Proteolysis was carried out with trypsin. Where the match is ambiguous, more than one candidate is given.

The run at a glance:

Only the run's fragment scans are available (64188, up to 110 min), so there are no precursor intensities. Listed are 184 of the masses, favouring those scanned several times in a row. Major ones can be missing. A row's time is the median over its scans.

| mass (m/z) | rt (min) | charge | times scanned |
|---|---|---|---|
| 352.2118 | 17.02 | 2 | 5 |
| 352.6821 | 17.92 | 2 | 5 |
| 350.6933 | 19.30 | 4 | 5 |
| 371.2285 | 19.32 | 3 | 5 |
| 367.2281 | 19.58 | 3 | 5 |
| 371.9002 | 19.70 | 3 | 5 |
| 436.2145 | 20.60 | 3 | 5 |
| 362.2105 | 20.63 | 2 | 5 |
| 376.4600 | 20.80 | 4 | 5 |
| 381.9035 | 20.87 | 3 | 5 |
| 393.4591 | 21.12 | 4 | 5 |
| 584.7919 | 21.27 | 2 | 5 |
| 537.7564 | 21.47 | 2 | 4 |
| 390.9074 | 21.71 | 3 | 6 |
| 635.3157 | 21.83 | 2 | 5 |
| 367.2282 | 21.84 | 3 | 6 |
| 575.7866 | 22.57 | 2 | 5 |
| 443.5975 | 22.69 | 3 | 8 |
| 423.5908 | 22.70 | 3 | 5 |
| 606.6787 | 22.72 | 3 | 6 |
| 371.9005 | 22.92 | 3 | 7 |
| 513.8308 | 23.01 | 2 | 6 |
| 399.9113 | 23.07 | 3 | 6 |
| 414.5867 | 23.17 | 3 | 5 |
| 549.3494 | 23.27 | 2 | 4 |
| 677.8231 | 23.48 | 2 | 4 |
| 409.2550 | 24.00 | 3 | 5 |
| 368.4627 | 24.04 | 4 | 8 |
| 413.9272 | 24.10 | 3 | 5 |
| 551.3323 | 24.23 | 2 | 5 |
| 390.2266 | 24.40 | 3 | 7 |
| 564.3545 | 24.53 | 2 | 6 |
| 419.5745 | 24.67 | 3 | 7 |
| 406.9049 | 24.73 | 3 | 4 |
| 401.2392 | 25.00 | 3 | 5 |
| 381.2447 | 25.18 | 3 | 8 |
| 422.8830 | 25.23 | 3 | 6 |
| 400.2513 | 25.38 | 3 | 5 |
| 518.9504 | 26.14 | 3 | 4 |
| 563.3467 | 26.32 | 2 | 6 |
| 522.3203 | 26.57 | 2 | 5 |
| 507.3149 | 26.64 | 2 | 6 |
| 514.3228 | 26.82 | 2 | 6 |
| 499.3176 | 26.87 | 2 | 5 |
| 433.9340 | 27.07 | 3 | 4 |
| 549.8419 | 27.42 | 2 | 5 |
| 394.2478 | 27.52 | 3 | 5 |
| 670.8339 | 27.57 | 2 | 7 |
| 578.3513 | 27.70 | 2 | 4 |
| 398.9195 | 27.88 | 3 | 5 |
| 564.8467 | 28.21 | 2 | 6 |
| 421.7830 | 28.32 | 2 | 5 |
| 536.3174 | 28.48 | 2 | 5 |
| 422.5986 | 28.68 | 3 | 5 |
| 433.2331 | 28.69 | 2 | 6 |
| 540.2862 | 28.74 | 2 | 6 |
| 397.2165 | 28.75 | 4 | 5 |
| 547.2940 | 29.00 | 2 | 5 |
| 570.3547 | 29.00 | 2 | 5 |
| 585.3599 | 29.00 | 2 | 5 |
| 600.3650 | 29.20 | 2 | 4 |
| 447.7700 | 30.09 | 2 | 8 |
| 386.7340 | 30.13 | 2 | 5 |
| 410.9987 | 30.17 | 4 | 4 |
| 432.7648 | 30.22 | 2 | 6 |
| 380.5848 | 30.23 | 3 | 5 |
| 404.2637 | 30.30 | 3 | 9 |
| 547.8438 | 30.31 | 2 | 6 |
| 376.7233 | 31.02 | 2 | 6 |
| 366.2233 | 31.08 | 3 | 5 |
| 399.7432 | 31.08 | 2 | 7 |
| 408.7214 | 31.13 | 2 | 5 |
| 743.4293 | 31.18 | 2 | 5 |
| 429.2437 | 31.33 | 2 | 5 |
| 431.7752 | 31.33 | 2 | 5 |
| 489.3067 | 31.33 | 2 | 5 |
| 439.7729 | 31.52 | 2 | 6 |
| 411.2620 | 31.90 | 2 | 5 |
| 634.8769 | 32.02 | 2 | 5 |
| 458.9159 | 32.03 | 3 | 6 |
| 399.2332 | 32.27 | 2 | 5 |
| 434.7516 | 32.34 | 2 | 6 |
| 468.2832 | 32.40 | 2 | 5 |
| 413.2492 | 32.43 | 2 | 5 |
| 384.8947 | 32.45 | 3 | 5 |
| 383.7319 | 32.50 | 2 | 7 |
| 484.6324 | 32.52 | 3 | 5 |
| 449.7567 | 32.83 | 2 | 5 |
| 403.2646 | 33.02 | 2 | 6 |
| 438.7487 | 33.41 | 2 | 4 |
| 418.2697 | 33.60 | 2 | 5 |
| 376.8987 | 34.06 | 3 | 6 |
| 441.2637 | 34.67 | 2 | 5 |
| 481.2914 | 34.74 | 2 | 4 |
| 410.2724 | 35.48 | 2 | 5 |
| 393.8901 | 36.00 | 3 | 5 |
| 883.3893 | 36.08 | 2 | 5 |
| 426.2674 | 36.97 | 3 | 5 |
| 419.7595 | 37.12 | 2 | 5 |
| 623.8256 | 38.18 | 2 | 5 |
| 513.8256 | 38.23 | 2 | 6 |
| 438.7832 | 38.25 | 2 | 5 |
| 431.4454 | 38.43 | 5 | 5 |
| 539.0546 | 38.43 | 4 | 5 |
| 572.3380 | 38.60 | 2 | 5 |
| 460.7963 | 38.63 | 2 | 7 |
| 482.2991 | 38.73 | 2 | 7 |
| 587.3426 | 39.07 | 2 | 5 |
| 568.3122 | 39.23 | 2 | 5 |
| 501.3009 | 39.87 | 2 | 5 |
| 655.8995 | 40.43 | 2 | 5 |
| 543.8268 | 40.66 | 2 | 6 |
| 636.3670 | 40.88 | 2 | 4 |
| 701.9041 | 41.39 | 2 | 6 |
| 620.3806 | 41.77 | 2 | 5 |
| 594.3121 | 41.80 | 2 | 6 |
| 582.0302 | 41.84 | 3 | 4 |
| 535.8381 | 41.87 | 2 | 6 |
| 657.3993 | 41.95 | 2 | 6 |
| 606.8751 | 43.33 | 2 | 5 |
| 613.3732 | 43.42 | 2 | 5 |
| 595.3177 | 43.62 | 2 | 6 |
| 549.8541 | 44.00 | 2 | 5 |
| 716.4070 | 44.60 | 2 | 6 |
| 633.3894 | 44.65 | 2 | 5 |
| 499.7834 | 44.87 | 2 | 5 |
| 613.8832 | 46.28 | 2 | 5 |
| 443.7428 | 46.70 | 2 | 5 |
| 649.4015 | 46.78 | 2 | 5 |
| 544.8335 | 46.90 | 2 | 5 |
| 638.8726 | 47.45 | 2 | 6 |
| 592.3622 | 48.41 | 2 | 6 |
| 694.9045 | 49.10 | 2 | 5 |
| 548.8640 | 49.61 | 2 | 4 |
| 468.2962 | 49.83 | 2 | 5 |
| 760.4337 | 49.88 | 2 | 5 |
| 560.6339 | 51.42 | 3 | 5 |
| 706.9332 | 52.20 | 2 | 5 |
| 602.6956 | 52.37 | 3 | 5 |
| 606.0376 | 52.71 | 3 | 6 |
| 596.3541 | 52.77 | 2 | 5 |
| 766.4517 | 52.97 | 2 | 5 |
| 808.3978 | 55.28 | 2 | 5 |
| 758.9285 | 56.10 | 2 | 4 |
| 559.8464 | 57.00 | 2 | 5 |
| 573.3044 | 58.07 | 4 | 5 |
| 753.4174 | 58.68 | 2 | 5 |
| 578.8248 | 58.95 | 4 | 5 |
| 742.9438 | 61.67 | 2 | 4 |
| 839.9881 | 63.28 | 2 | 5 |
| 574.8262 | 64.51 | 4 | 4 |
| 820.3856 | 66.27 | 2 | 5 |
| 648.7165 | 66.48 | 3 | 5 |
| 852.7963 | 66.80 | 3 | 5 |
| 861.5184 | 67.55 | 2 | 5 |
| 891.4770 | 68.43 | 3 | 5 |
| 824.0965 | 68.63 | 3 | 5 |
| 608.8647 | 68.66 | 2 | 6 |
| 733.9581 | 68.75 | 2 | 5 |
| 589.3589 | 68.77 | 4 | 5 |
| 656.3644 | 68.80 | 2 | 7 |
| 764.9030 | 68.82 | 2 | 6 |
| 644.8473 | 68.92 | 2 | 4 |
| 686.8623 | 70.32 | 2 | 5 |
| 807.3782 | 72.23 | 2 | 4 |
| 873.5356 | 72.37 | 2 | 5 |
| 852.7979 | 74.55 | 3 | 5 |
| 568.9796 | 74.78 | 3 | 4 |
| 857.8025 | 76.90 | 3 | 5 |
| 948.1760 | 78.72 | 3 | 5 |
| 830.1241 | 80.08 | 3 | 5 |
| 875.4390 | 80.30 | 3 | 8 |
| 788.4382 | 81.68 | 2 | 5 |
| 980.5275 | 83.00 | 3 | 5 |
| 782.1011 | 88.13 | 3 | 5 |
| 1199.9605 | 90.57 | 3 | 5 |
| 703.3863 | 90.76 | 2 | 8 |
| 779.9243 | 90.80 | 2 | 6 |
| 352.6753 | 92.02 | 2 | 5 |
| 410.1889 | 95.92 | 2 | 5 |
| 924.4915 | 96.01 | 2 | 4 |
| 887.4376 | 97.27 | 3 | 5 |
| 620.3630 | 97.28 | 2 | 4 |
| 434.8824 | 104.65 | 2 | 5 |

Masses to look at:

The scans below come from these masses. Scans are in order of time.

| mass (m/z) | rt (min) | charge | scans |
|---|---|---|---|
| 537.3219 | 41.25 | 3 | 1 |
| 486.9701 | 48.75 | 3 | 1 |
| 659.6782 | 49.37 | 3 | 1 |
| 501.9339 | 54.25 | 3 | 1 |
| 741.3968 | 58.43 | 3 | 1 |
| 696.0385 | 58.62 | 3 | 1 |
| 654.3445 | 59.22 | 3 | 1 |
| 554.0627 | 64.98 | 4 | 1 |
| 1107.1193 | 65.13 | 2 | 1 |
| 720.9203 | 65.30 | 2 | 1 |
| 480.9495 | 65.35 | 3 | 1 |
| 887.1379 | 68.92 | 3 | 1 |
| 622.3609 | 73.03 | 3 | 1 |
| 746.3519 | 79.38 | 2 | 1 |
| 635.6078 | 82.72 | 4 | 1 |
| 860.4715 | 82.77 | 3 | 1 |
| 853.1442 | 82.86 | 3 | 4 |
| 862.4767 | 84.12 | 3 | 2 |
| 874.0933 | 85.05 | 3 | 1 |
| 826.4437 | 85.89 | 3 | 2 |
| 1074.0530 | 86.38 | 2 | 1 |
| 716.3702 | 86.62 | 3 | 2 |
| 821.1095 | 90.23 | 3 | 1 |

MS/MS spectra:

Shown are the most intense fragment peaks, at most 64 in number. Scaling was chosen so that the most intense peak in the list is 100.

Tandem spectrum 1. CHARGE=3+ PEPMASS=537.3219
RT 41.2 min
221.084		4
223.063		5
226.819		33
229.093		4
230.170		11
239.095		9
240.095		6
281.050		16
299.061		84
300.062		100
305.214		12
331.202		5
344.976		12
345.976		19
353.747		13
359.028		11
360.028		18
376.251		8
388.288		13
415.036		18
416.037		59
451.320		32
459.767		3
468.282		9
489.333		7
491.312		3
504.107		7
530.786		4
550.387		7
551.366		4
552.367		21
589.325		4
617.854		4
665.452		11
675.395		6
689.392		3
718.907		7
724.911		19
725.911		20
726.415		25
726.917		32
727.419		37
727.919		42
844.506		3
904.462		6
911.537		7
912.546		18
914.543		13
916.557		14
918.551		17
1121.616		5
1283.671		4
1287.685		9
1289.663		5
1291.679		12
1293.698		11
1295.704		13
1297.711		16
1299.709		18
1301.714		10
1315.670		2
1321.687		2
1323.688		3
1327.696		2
Rank 1: (tmtpro)-AIGENDRVK(tmtpro) (good)
Fragment ions: 451.320 y(1), 353.747 y(3)++, 305.214 cleaved tag, 468.282 y(5)++, 376.251 b(1), 550.387 y(2), 489.333 b(2), 904.462 b(6), 675.395 b(4), 1121.616 y(7), 530.786 b(7)++, 617.854 y(8)++, 459.767 y(5)-NH3++

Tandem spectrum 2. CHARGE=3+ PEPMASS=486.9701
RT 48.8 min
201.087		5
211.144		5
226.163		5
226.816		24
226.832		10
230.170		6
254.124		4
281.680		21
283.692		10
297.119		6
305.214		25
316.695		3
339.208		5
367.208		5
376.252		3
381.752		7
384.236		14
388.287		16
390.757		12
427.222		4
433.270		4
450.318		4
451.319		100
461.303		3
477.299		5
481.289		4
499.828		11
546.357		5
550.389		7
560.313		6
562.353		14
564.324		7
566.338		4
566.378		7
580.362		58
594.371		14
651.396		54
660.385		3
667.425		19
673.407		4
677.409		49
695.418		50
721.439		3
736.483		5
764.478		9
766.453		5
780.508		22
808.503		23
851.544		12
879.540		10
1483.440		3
Rank 1: LNRPLTLAEK(tmtpro) (firm)
Fragment ions: 451.319 y(1), 580.362 y(2), 651.396 y(3), 695.418 b(6), 677.409 b(6)-H2O, 305.214 cleaved tag, 808.503 b(7), 780.508 a(7), 281.680 y(2)-H2O++, 667.425 a(6), 384.236 b(3), 594.371 b(5), 562.353 y(2)-H2O, 851.544 a(8), 879.540 b(8), 764.478 y(4), 566.378 a(5), 211.144 internal PL, 339.208 b(6)-H2O++, 201.087 internal AE, 226.163 y(1)++, 367.208 b(3)-NH3, 433.270 y(5)++, 673.407 y(9)++, 481.289 b(4)

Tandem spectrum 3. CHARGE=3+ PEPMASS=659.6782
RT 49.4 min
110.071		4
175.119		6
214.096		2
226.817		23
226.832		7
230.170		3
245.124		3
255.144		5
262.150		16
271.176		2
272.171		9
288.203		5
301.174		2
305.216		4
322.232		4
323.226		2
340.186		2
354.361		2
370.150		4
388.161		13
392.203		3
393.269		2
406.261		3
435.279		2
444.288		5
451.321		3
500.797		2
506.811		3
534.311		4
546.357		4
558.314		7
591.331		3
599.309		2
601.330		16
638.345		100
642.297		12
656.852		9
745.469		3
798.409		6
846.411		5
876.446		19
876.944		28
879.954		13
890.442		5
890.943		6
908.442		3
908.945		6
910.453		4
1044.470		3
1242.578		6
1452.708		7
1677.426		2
Rank 1: (tmtpro)-RPLPTMDNM(ox)PIESR (tentative); (tmtpro)-RPLPTM(ox)DNMPIESR (speculative)
The doubt is over which residue is modified.
Fragment ions for the first candidate: 638.345 precursor-CH4SO+++, 262.150 y(2), 601.330 y(5), 558.314 b(7)++, 1452.708 y(13)-CH4SO, 798.409 y(7)-CH4SO, 175.119 y(1), 1242.578 y(11)-CH4SO, 305.216 cleaved tag, 245.124 y(2)-NH3, 271.176 b(2)-NH3++, 435.279 b(5)++, 500.797 b(6)++, 301.174 y(5)++

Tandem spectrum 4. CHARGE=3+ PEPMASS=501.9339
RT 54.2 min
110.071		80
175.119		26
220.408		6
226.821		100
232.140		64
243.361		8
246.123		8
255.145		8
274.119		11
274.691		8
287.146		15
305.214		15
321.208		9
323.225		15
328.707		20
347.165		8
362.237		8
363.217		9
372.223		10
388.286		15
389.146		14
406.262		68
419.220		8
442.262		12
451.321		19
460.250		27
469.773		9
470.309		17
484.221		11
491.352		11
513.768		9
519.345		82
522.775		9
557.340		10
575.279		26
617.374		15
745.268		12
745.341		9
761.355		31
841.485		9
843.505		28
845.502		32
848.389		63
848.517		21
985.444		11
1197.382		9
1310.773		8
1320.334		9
Rank 1: (tmtpro)-TIHSWDIDGR (firm)
Fragment ions: 519.345 b(2), 110.071 Imm-H, 406.262 b(1), 232.140 y(2), 848.389 y(7), 761.355 y(6), 460.250 y(4), 575.279 y(5), 175.119 y(1), 328.707 b(3)++, 305.214 cleaved tag, 389.146 internal SWD, 491.352 a(2), 484.221 y(8)-H2O++, 274.119 internal SW, 985.444 y(8), 372.223 b(4)++, 513.768 b(6)-H2O++, 522.775 b(6)++, 363.217 b(4)-H2O++, 246.123 internal SW-CO, 347.165 y(3)

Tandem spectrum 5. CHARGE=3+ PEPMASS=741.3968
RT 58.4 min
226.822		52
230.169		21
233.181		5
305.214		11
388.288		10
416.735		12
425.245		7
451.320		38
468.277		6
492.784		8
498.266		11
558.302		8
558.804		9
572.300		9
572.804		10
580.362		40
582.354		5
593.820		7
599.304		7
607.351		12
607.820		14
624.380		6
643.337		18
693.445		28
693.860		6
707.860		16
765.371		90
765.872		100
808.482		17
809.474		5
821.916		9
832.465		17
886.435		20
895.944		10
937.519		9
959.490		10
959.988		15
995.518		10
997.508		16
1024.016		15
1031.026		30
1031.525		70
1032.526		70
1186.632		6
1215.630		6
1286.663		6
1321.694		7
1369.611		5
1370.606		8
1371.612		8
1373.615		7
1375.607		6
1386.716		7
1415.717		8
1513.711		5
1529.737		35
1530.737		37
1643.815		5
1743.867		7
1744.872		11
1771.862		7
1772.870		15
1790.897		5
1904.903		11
Rank 1: (tmtpro)-YRPQYMAAEDIEK(tmtpro) (firm)
Fragment ions: 765.872 b(10)++ 13C, 765.371 b(10)++, 580.362 y(2), 451.320 y(1), 1530.737 b(10) 13C, 1529.737 b(10), 693.445 y(3), 886.435 b(12)++, 643.337 b(8)++, 808.482 y(4), 832.465 b(4)-NH3, 707.860 b(9)++, 1772.870 b(12) 13C, 607.820 b(7)++, 607.351 b(2)-NH3, 416.735 b(4)-NH3++, 498.266 b(5)-NH3++, 1744.872 a(12) 13C, 305.214 cleaved tag, 995.518 b(5)-NH3, 572.804 b(6)++ 13C, 821.916 b(11)++, 937.519 y(5), 572.300 b(6)++, 1771.862 b(12), 599.304 b(7)-NH3++, 425.245 b(4)++, 1743.867 a(12), 468.277 b(1), 624.380 b(2)

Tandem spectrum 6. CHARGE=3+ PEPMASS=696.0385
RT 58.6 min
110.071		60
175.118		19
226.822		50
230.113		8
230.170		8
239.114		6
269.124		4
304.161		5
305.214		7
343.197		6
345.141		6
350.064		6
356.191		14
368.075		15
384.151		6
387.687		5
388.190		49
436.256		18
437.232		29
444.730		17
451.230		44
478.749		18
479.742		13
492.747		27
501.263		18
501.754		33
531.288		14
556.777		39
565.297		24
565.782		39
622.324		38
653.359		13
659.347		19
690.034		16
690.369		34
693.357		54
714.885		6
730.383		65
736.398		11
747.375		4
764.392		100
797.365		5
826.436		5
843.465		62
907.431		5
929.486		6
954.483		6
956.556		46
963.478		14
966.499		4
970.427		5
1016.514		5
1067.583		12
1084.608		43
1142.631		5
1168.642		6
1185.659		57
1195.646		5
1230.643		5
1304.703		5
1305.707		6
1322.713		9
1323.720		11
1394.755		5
Rank 1: (tmtpro)-MEQAHTQLIAQLNER (firm)
Fragment ions: 764.392 b(4), 730.383 y(6), 843.465 y(7), 110.071 Imm-H, 1185.659 y(10), 693.357 b(3), 956.556 y(8), 451.230 b(5)++, 1084.608 y(9), 556.777 b(7)-H2O++, 565.782 b(7)++, 622.324 b(8)++, 690.369 precursor-NH3+++, 501.754 b(6)++, 492.747 b(6)-H2O++, 565.297 b(2), 659.347 y(5), 175.118 y(1), 436.256 b(1), 690.034 precursor-H2O+++, 531.288 y(4), 356.191 internal QLN, 1067.583 y(9)-NH3, 1323.720 y(11) 13C, 736.398 a(4), 1322.713 y(11), 230.113 internal TQ, 305.214 cleaved tag, 343.197 internal TQL, 1305.707 y(11)-H2O 13C, 239.114 internal HT, 304.161 y(2), 826.436 y(7)-NH3, 1304.703 y(11)-H2O

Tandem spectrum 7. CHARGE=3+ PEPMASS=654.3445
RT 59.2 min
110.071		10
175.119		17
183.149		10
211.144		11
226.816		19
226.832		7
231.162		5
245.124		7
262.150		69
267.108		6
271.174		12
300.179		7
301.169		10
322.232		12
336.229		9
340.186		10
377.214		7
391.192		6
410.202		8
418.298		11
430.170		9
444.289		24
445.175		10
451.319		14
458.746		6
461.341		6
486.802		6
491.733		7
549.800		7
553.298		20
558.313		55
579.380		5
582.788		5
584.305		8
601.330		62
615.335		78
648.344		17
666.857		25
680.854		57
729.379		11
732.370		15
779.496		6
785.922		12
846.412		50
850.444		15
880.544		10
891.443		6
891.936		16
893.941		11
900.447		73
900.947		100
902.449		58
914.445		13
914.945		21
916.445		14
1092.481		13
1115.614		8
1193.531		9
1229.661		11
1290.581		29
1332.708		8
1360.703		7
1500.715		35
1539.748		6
Rank 1: (tmtpro)-RPLPTMDNMPIESR (firm)
Fragment ions: 615.335 b(8)++, 262.150 y(2), 601.330 y(5), 680.854 b(9)++, 558.313 b(7)++, 846.412 y(7), 1500.715 y(13), 1290.581 y(11), 648.344 precursor-H2O+++, 175.119 y(1), 732.370 y(6), 850.444 b(12)++, 1092.481 y(9), 785.922 b(11)++, 271.174 b(2)-NH3++, 211.144 internal PL, 729.379 b(10)++, 1229.661 b(8), 445.175 internal PTMD, 301.169 y(5)++, 183.149 internal PL-CO, 340.186 internal PIE, 1193.531 y(10), 336.229 b(3)++, 1332.708 a(9), 584.305 y(5)-NH3, 1115.614 b(7), 1360.703 b(9), 245.124 y(2)-NH3, 549.800 b(7)-NH3++, 391.192 y(3), 231.162 b(1)++

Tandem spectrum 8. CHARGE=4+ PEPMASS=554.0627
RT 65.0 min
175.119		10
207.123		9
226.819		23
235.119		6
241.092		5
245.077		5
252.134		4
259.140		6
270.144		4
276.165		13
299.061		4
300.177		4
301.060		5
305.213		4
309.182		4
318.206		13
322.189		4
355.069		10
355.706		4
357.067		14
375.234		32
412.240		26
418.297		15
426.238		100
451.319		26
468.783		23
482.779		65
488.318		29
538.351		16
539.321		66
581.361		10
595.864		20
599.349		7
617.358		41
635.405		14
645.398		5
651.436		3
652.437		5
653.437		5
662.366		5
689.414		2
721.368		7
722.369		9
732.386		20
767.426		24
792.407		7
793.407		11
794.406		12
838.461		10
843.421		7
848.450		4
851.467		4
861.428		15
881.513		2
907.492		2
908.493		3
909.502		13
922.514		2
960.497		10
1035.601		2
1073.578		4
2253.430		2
Rank 1: (tmtpro)-LYEGAAPTAIEASPSK(tmtpro) (firm)
Fragment ions: 451.319 y(1), 767.426 b(4), 538.351 y(2), 418.297 b(1), 635.405 y(3), 318.206 y(3)++, 909.502 b(6), 838.461 b(5), 581.361 b(2), 305.213 cleaved tag, 922.514 y(6), 1035.601 y(7)

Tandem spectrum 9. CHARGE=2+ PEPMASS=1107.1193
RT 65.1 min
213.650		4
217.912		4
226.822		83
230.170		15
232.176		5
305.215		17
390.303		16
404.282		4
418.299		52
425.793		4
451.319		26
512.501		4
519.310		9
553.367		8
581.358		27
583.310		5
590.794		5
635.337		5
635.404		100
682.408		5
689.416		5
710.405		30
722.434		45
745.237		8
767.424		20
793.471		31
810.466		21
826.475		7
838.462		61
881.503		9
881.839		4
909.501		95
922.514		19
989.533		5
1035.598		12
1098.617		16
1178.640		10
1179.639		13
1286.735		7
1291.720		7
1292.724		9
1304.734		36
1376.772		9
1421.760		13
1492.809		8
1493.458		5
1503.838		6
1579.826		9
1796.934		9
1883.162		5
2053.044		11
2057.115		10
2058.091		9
Same neutral mass as scan 8, at another charge and at about the same time. The peaks in common include scan 8's b(2), b(4), b(5), b(6), y(1), y(3), y(6) and y(7).
Rank 1: (tmtpro)-LYEGAAPTAIEASPSK(tmtpro) (firm)
Fragment ions: 635.404 y(3), 909.501 b(6), 838.462 b(5), 418.299 b(1), 722.434 y(4), 1304.734 y(10), 793.471 y(5), 710.405 b(3), 581.358 b(2), 451.319 y(1), 810.466 a(5), 767.424 b(4), 922.514 y(6), 305.215 cleaved tag, 390.303 a(1), 1179.639 b(9) 13C, 1035.598 y(7), 1178.640 b(9), 881.503 a(6), 1292.724 b(10) 13C, 553.367 a(2), 1291.720 b(10), 1286.735 y(10)-H2O, 1503.838 y(13), 682.408 a(3), 583.310 internal PTAIEA

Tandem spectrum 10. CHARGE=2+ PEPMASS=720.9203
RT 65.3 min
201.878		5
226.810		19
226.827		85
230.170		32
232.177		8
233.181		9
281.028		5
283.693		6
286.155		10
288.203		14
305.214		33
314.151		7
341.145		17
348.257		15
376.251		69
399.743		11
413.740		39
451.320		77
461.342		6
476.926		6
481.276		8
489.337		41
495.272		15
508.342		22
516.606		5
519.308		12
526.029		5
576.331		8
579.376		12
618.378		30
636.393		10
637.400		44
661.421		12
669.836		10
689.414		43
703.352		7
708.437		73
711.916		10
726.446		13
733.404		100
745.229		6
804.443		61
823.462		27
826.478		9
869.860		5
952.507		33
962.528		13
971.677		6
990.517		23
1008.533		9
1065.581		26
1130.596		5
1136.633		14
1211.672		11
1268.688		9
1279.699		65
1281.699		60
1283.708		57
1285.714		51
Rank 1: (tmtpro)-AIEDAWK(tmtpro) (firm)
Fragment ions: 733.404 b(4), 451.320 y(1), 708.437 y(3), 376.251 b(1), 804.443 b(5), 637.400 y(2), 489.337 b(2), 305.214 cleaved tag, 952.507 y(5), 618.378 b(3), 823.462 y(4), 1065.581 y(6), 990.517 b(6), 348.257 a(1), 962.528 a(6), 711.916 precursor-H2O++, 461.342 a(2)

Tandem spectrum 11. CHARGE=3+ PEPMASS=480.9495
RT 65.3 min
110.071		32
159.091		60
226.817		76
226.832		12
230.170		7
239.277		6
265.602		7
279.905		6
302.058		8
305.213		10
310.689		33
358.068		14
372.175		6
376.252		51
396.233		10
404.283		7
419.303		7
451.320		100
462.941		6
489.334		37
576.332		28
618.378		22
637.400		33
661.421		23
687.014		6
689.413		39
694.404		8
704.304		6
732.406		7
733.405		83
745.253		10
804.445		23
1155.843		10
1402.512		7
Same neutral mass as scan 10, in a different charge state and at about the same time. The peaks in common include scan 10's b(1), b(2), b(3), b(4), b(5), y(1) and y(2).
Rank 1: (tmtpro)-AIEDAWK(tmtpro) (firm)
Fragment ions: 451.320 y(1), 733.405 b(4), 159.091 Imm-W, 376.252 b(1), 489.334 b(2), 310.689 y(2)-NH3++, 637.400 y(2), 804.445 b(5), 618.378 b(3), 305.213 cleaved tag

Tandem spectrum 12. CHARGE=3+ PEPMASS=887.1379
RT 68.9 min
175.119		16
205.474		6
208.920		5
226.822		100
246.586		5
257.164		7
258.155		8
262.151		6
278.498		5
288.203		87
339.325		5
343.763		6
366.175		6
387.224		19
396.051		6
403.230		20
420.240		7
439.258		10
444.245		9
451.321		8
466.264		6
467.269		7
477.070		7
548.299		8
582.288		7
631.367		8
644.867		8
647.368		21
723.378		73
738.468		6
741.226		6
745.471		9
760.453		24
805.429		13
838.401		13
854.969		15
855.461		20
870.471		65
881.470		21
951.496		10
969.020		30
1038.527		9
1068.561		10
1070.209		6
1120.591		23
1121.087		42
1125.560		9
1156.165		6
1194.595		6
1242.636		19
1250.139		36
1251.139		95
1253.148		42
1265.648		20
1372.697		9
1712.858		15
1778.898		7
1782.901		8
Rank 1: (tmtpro)-DTSLRAPSGVYGTVIDAQVYSR (good)
Fragment ions: 723.378 y(6), 1121.087 y(21)++ 13C, 969.020 b(16)++, 1120.591 y(21)++, 881.470 precursor-NH3+++, 175.119 y(1), 854.969 b(14)++, 838.401 y(7), 805.429 b(13)++, 951.496 y(8), 1068.561 b(18)++, 439.258 b(5)++, 644.867 b(10)++, 1782.901 y(17), 420.240 b(1), 466.264 b(6)-NH3++, 262.151 y(2)

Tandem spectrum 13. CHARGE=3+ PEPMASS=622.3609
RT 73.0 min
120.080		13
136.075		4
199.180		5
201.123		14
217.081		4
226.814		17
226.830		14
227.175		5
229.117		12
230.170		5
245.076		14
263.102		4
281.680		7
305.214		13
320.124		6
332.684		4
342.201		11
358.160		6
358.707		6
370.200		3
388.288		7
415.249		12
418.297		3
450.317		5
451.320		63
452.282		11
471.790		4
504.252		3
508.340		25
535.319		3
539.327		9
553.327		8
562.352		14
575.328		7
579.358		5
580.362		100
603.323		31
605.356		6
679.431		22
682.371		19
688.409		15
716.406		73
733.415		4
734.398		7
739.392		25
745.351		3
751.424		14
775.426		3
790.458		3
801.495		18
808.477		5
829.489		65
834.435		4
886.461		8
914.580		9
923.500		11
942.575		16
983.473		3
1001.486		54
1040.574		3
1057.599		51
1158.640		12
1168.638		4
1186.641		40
Rank 1: RPYSVILLDEVEK(tmtpro) (firm)
Fragment ions: 580.362 y(2), 716.406 b(6), 829.489 b(7), 451.320 y(1), 1057.599 b(9), 1186.641 b(10), 603.323 b(5), 679.431 y(3), 801.495 a(7), 942.575 b(8), 688.409 a(6), 562.352 y(2)-H2O, 245.076 internal DE, 201.123 internal LD-CO, 305.214 cleaved tag, 415.249 b(7)++, 1158.640 a(10), 229.117 internal LD, 342.201 internal LLD, 923.500 y(5), 914.580 a(8), 281.680 y(2)-H2O++, 575.328 a(5), 358.707 b(6)++, 358.160 internal LDE, 227.175 internal IL, 808.477 y(4), 199.180 internal IL-CO, 136.075 Imm-Y, 1168.638 b(10)-H2O, 217.081 internal DE-CO, 471.790 b(8)++, 790.458 y(4)-H2O, 504.252 b(4), 1040.574 b(9)-NH3

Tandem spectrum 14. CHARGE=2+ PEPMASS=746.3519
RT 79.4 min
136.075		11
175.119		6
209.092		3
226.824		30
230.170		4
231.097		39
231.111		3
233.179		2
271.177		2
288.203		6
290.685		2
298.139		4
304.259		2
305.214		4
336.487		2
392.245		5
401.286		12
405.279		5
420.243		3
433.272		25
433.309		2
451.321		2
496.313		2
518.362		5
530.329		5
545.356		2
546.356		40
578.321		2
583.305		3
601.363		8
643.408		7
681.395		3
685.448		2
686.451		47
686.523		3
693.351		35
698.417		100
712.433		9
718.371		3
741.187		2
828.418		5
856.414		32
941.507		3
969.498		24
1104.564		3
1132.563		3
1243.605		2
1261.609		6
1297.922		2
Rank 1: (tmtpro)-SWDYLYEPD (firm)
Fragment ions: 231.097 y(2), 693.351 b(3), 856.414 b(4), 969.498 b(5), 136.075 Imm-Y, 1261.609 b(7), 828.418 a(4), 392.245 b(1), 305.214 cleaved tag, 1132.563 b(6), 941.507 a(5), 1104.564 a(6), 578.321 b(2)

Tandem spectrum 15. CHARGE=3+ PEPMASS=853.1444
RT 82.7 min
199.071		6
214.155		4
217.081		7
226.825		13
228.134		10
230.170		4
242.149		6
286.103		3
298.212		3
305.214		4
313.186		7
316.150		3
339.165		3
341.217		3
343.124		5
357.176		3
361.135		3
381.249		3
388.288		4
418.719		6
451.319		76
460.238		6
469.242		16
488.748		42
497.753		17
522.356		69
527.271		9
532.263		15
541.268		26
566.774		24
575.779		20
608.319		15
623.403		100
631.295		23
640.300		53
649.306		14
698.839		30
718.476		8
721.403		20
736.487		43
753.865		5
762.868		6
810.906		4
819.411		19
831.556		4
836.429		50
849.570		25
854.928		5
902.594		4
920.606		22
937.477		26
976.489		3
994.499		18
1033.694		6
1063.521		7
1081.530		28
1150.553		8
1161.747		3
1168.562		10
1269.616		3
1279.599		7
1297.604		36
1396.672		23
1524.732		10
Rank 1: (tmtpro)-TSDLDTGSSEVQIALLTAK(tmtpro) (firm)
Fragment ions: 623.403 y(3), 451.319 y(1), 522.356 y(2), 836.429 b(5), 736.487 y(4), 1297.604 b(10), 1081.530 b(8), 937.477 b(6), 849.570 y(5), 1396.672 b(11), 920.606 y(6), 721.403 b(4), 994.499 b(7), 608.319 b(3), 228.134 internal VQ, 1524.732 b(12), 1168.562 b(9), 718.476 y(4)-H2O, 1150.553 b(9)-H2O, 1279.599 b(10)-H2O, 313.186 internal QIA, 1063.521 b(8)-H2O, 217.081 internal DT, 199.071 internal DT-H2O, 1033.694 y(7), 242.149 internal QI, 831.556 y(5)-H2O, 305.214 cleaved tag, 214.155 internal QI-CO, 902.594 y(6)-H2O, 339.165 internal EVQ-H2O, 1161.747 y(8), 361.135 internal DTGS, 298.212 internal IAL, 341.217 internal VQI, 316.150 internal SDL, 357.176 internal EVQ, 976.489 b(7)-H2O, 1269.616 a(10)

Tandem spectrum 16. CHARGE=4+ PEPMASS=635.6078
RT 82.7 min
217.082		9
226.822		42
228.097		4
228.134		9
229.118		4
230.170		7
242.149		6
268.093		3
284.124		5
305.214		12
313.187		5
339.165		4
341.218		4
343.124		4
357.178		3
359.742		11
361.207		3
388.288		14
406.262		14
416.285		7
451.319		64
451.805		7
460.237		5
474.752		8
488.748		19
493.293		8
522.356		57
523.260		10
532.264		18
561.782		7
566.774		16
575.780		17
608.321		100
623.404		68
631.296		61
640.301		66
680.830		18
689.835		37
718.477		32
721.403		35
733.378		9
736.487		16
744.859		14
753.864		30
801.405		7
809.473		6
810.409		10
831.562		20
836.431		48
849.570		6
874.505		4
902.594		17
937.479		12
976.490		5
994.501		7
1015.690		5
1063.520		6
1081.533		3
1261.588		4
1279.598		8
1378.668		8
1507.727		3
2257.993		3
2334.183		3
Rank 1: no reliable match

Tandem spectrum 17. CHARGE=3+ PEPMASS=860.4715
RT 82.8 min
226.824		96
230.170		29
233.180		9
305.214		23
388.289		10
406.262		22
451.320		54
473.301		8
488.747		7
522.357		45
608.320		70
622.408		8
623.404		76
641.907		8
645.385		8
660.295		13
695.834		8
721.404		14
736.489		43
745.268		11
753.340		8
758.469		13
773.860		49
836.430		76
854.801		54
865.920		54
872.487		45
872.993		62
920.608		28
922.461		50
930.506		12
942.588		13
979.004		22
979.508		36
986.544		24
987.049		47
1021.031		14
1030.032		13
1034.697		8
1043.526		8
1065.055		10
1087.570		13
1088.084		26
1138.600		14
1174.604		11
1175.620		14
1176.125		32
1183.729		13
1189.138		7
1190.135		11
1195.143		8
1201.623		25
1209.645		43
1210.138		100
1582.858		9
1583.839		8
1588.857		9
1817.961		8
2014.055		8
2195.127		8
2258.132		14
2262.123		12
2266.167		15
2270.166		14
Rank 1: no peptide assigned

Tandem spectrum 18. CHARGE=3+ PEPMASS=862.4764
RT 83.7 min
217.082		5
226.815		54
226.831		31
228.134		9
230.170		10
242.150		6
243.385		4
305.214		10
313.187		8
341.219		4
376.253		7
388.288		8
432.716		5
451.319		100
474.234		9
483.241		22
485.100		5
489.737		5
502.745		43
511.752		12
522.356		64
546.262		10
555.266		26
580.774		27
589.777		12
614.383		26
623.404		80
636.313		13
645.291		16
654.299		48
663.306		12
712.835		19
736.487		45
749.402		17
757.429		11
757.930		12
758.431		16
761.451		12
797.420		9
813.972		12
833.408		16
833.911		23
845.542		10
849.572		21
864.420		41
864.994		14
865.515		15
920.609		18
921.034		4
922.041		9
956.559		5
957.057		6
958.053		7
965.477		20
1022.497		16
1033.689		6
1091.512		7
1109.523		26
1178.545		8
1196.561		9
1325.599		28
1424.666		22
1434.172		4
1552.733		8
Against scan 15, the neutral mass is about 28.00 Da heavier. Recurring here: scan 15's y(1), y(2), y(3), y(4), y(5), y(6) and y(7). Shifted by that mass: that scan's b(3) to 636.313, b(4) to 749.402, b(5) to 864.420, b(6) to 965.477, b(7) to 1022.497.
Rank 1: (tmtpro)-TS(fo)DLDTGSSEVQIALLTAK(tmtpro) (tentative); (tmtpro)-T(fo)SDLDTGSSEVQIALLTAK(tmtpro) (speculative)
The doubt is over which residue is modified.
Fragment ions for the first candidate: 451.319 y(1), 623.404 y(3), 522.356 y(2), 736.487 y(4), 864.420 b(5), 1325.599 b(10), 1109.523 b(8), 1424.666 b(11), 849.572 y(5), 965.477 b(6), 920.609 y(6), 749.402 b(4), 1022.497 b(7), 636.313 b(3), 305.214 cleaved tag, 228.134 internal VQ, 1196.561 b(9), 313.187 internal QIA, 1552.733 b(12), 1178.545 b(9)-H2O, 1091.512 b(8)-H2O, 1033.689 y(7), 242.150 internal QI, 217.082 internal DT, 341.219 internal VQI

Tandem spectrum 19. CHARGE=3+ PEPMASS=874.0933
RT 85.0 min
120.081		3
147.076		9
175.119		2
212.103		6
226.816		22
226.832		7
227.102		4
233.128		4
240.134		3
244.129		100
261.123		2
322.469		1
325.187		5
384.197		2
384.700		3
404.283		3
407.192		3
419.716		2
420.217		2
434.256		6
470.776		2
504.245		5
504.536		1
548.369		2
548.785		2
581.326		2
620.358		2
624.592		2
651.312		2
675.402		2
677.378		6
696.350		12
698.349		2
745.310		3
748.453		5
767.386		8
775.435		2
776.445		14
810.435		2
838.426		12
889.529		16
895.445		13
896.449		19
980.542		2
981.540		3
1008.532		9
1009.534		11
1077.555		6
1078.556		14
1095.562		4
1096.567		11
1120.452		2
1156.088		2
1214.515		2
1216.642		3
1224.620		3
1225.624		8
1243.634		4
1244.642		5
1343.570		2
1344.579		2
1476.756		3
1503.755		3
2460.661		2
Rank 1: (tmtpro)-VTDGVLPNIESADQM(ox)YMNFR (tentative); (tmtpro)-VTDGVLPNIESADQMYM(ox)NFR (tentative)
The doubt is over which residue is modified.
Fragment ions for the first candidate: 889.529 b(6), 776.445 b(5), 677.378 b(4), 748.453 a(5), 120.081 Imm-F, 404.283 b(1), 620.358 b(3), 1344.579 y(11)-CH4SO 13C, 175.119 y(1), 1343.570 y(11)-CH4SO, 1120.452 y(8)

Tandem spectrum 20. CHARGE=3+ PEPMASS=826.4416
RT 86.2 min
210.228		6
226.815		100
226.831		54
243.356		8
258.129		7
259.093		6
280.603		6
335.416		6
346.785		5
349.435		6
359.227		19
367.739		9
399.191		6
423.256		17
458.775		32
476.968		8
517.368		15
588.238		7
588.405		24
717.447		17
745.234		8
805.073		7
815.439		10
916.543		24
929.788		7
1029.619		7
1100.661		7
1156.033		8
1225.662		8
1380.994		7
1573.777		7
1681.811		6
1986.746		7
Rank 1: (tmtpro)-VLAEQALAQPTTDELM(ox)TLVN (fair); (tmtpro)-VLAEQALAQP(ox)TTDELMTLVN (speculative)
The doubt is over which residue is modified.
Fragment ions for the first candidate: 588.405 b(3), 916.543 b(6), 717.447 b(4), 517.368 b(2), 1029.619 b(7), 1100.661 b(8)

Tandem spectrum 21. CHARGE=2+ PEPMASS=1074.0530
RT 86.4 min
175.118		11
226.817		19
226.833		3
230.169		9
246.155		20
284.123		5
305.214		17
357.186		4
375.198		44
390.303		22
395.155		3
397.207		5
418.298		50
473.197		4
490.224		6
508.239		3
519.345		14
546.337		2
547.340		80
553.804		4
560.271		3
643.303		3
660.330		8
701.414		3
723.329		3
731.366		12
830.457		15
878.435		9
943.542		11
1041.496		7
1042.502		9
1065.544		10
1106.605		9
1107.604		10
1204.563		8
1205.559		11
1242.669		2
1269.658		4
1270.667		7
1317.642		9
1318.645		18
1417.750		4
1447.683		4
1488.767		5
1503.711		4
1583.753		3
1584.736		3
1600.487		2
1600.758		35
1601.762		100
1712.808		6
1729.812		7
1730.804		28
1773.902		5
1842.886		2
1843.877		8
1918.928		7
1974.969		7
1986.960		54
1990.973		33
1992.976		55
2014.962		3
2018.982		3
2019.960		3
Rank 1: (tmtpro)-LEPGELYYFAGIDEAR (firm)
Fragment ions: 547.340 b(2), 418.298 b(1), 375.198 y(3), 1600.758 y(14), 390.303 a(1), 246.155 y(2), 305.214 cleaved tag, 830.457 b(5), 519.345 a(2), 731.366 y(7), 943.542 b(6), 175.118 y(1), 1205.559 y(10) 13C, 1107.604 b(7) 13C, 1065.544 precursor-NH3++, 1106.605 b(7), 1042.502 y(9) 13C, 878.435 y(8), 1317.642 y(11), 660.330 y(6), 1204.563 y(10), 1729.812 y(15), 1041.496 y(9), 490.224 y(4), 397.207 internal PGEL, 284.123 internal EPG, 473.197 y(4)-NH3, 1503.711 y(13), 357.186 y(3)-H2O, 1269.658 b(8), 560.271 internal PGELY, 701.414 b(4), 643.303 y(6)-NH3, 723.329 internal PGELYY

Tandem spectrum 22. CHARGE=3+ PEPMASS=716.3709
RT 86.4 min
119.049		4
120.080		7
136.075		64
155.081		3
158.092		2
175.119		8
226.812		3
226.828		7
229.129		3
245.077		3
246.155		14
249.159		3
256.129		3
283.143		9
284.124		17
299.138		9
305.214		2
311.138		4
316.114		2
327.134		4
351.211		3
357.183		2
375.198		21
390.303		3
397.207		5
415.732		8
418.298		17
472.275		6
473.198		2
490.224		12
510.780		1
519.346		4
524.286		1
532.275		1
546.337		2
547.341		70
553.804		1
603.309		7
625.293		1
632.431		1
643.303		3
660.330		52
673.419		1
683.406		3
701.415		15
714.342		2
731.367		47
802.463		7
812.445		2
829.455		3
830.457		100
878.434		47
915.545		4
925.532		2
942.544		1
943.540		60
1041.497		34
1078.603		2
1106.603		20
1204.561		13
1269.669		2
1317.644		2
Same neutral mass as scan 21, at another charge and at about the same time. Recurring here: scan 21's y(3), y(4), y(6), y(7), y(8), y(9), y(10) and y(11).
Rank 1: (tmtpro)-LEPGELYYFAGIDEAR (firm)
Fragment ions: 830.457 b(5), 547.341 b(2), 136.075 Imm-Y, 943.540 b(6), 660.330 y(6), 731.367 y(7), 878.434 y(8), 1041.497 y(9), 375.198 y(3), 1106.603 b(7), 284.124 internal EPG, 418.298 b(1), 701.415 b(4), 246.155 y(2), 1204.561 y(10), 490.224 y(4), 299.138 internal YY-CO, 283.143 internal YF-CO, 175.119 y(1), 120.080 Imm-F, 802.463 a(5), 603.309 y(5), 397.207 internal PGEL, 327.134 internal YY, 311.138 internal YF, 519.346 a(2), 915.545 a(6), 229.129 y(2)-NH3, 643.303 y(6)-NH3, 683.406 b(4)-H2O, 245.077 internal DE, 155.081 internal PG, 390.303 a(1), 1078.603 a(7), 714.342 y(7)-NH3, 925.532 b(6)-H2O, 473.198 y(4)-NH3, 158.092 y(1)-NH3, 316.114 internal DEA, 812.445 b(5)-H2O, 1269.669 b(8), 305.214 cleaved tag, 1317.644 y(11), 673.419 a(4)

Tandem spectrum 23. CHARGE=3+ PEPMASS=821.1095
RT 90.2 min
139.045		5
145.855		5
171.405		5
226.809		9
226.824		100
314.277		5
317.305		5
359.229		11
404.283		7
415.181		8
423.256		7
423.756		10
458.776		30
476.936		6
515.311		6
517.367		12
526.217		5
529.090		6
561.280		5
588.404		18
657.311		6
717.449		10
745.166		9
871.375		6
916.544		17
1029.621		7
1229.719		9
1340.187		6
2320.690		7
Rank 1: (tmtpro)-VLAEQALAQPTTDELMTLVN (good)
Fragment ions: 588.404 b(3), 916.544 b(6), 517.367 b(2), 717.449 b(4), 415.181 internal PTTD, 1029.621 b(7), 404.283 b(1), 657.311 internal PTTDEL

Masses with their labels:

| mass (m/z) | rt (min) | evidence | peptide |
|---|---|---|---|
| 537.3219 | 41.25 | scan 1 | (tmtpro)-AIGENDRVK(tmtpro) |
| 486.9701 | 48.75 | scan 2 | LNRPLTLAEK(tmtpro) |
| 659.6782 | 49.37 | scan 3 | (tmtpro)-RPLPTMDNM(ox)PIESR (site uncertain) |
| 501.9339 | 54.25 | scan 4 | (tmtpro)-TIHSWDIDGR |
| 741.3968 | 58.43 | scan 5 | (tmtpro)-YRPQYMAAEDIEK(tmtpro) |
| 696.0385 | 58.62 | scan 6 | (tmtpro)-MEQAHTQLIAQLNER |
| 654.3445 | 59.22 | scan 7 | (tmtpro)-RPLPTMDNMPIESR |
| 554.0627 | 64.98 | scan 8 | (tmtpro)-LYEGAAPTAIEASPSK(tmtpro) |
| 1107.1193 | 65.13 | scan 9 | (tmtpro)-LYEGAAPTAIEASPSK(tmtpro) |
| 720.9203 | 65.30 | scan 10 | (tmtpro)-AIEDAWK(tmtpro) |
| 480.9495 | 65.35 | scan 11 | (tmtpro)-AIEDAWK(tmtpro) |
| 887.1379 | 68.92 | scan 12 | (tmtpro)-DTSLRAPSGVYGTVIDAQVYSR |
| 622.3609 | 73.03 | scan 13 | RPYSVILLDEVEK(tmtpro) |
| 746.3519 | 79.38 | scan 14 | (tmtpro)-SWDYLYEPD |
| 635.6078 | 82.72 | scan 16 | unknown |
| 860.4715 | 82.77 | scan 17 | unknown |
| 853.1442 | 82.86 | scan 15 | (tmtpro)-TSDLDTGSSEVQIALLTAK(tmtpro) |
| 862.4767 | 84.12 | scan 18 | (tmtpro)-TS(fo)DLDTGSSEVQIALLTAK(tmtpro) (site uncertain) |
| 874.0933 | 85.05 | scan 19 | (tmtpro)-VTDGVLPNIESADQM(ox)YMNFR (site uncertain) |
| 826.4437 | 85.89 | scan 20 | (tmtpro)-VLAEQALAQPTTDELM(ox)TLVN (site uncertain) |
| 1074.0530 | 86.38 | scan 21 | (tmtpro)-LEPGELYYFAGIDEAR |
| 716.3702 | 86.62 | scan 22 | (tmtpro)-LEPGELYYFAGIDEAR |
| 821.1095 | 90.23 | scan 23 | (tmtpro)-VLAEQALAQPTTDELMTLVN |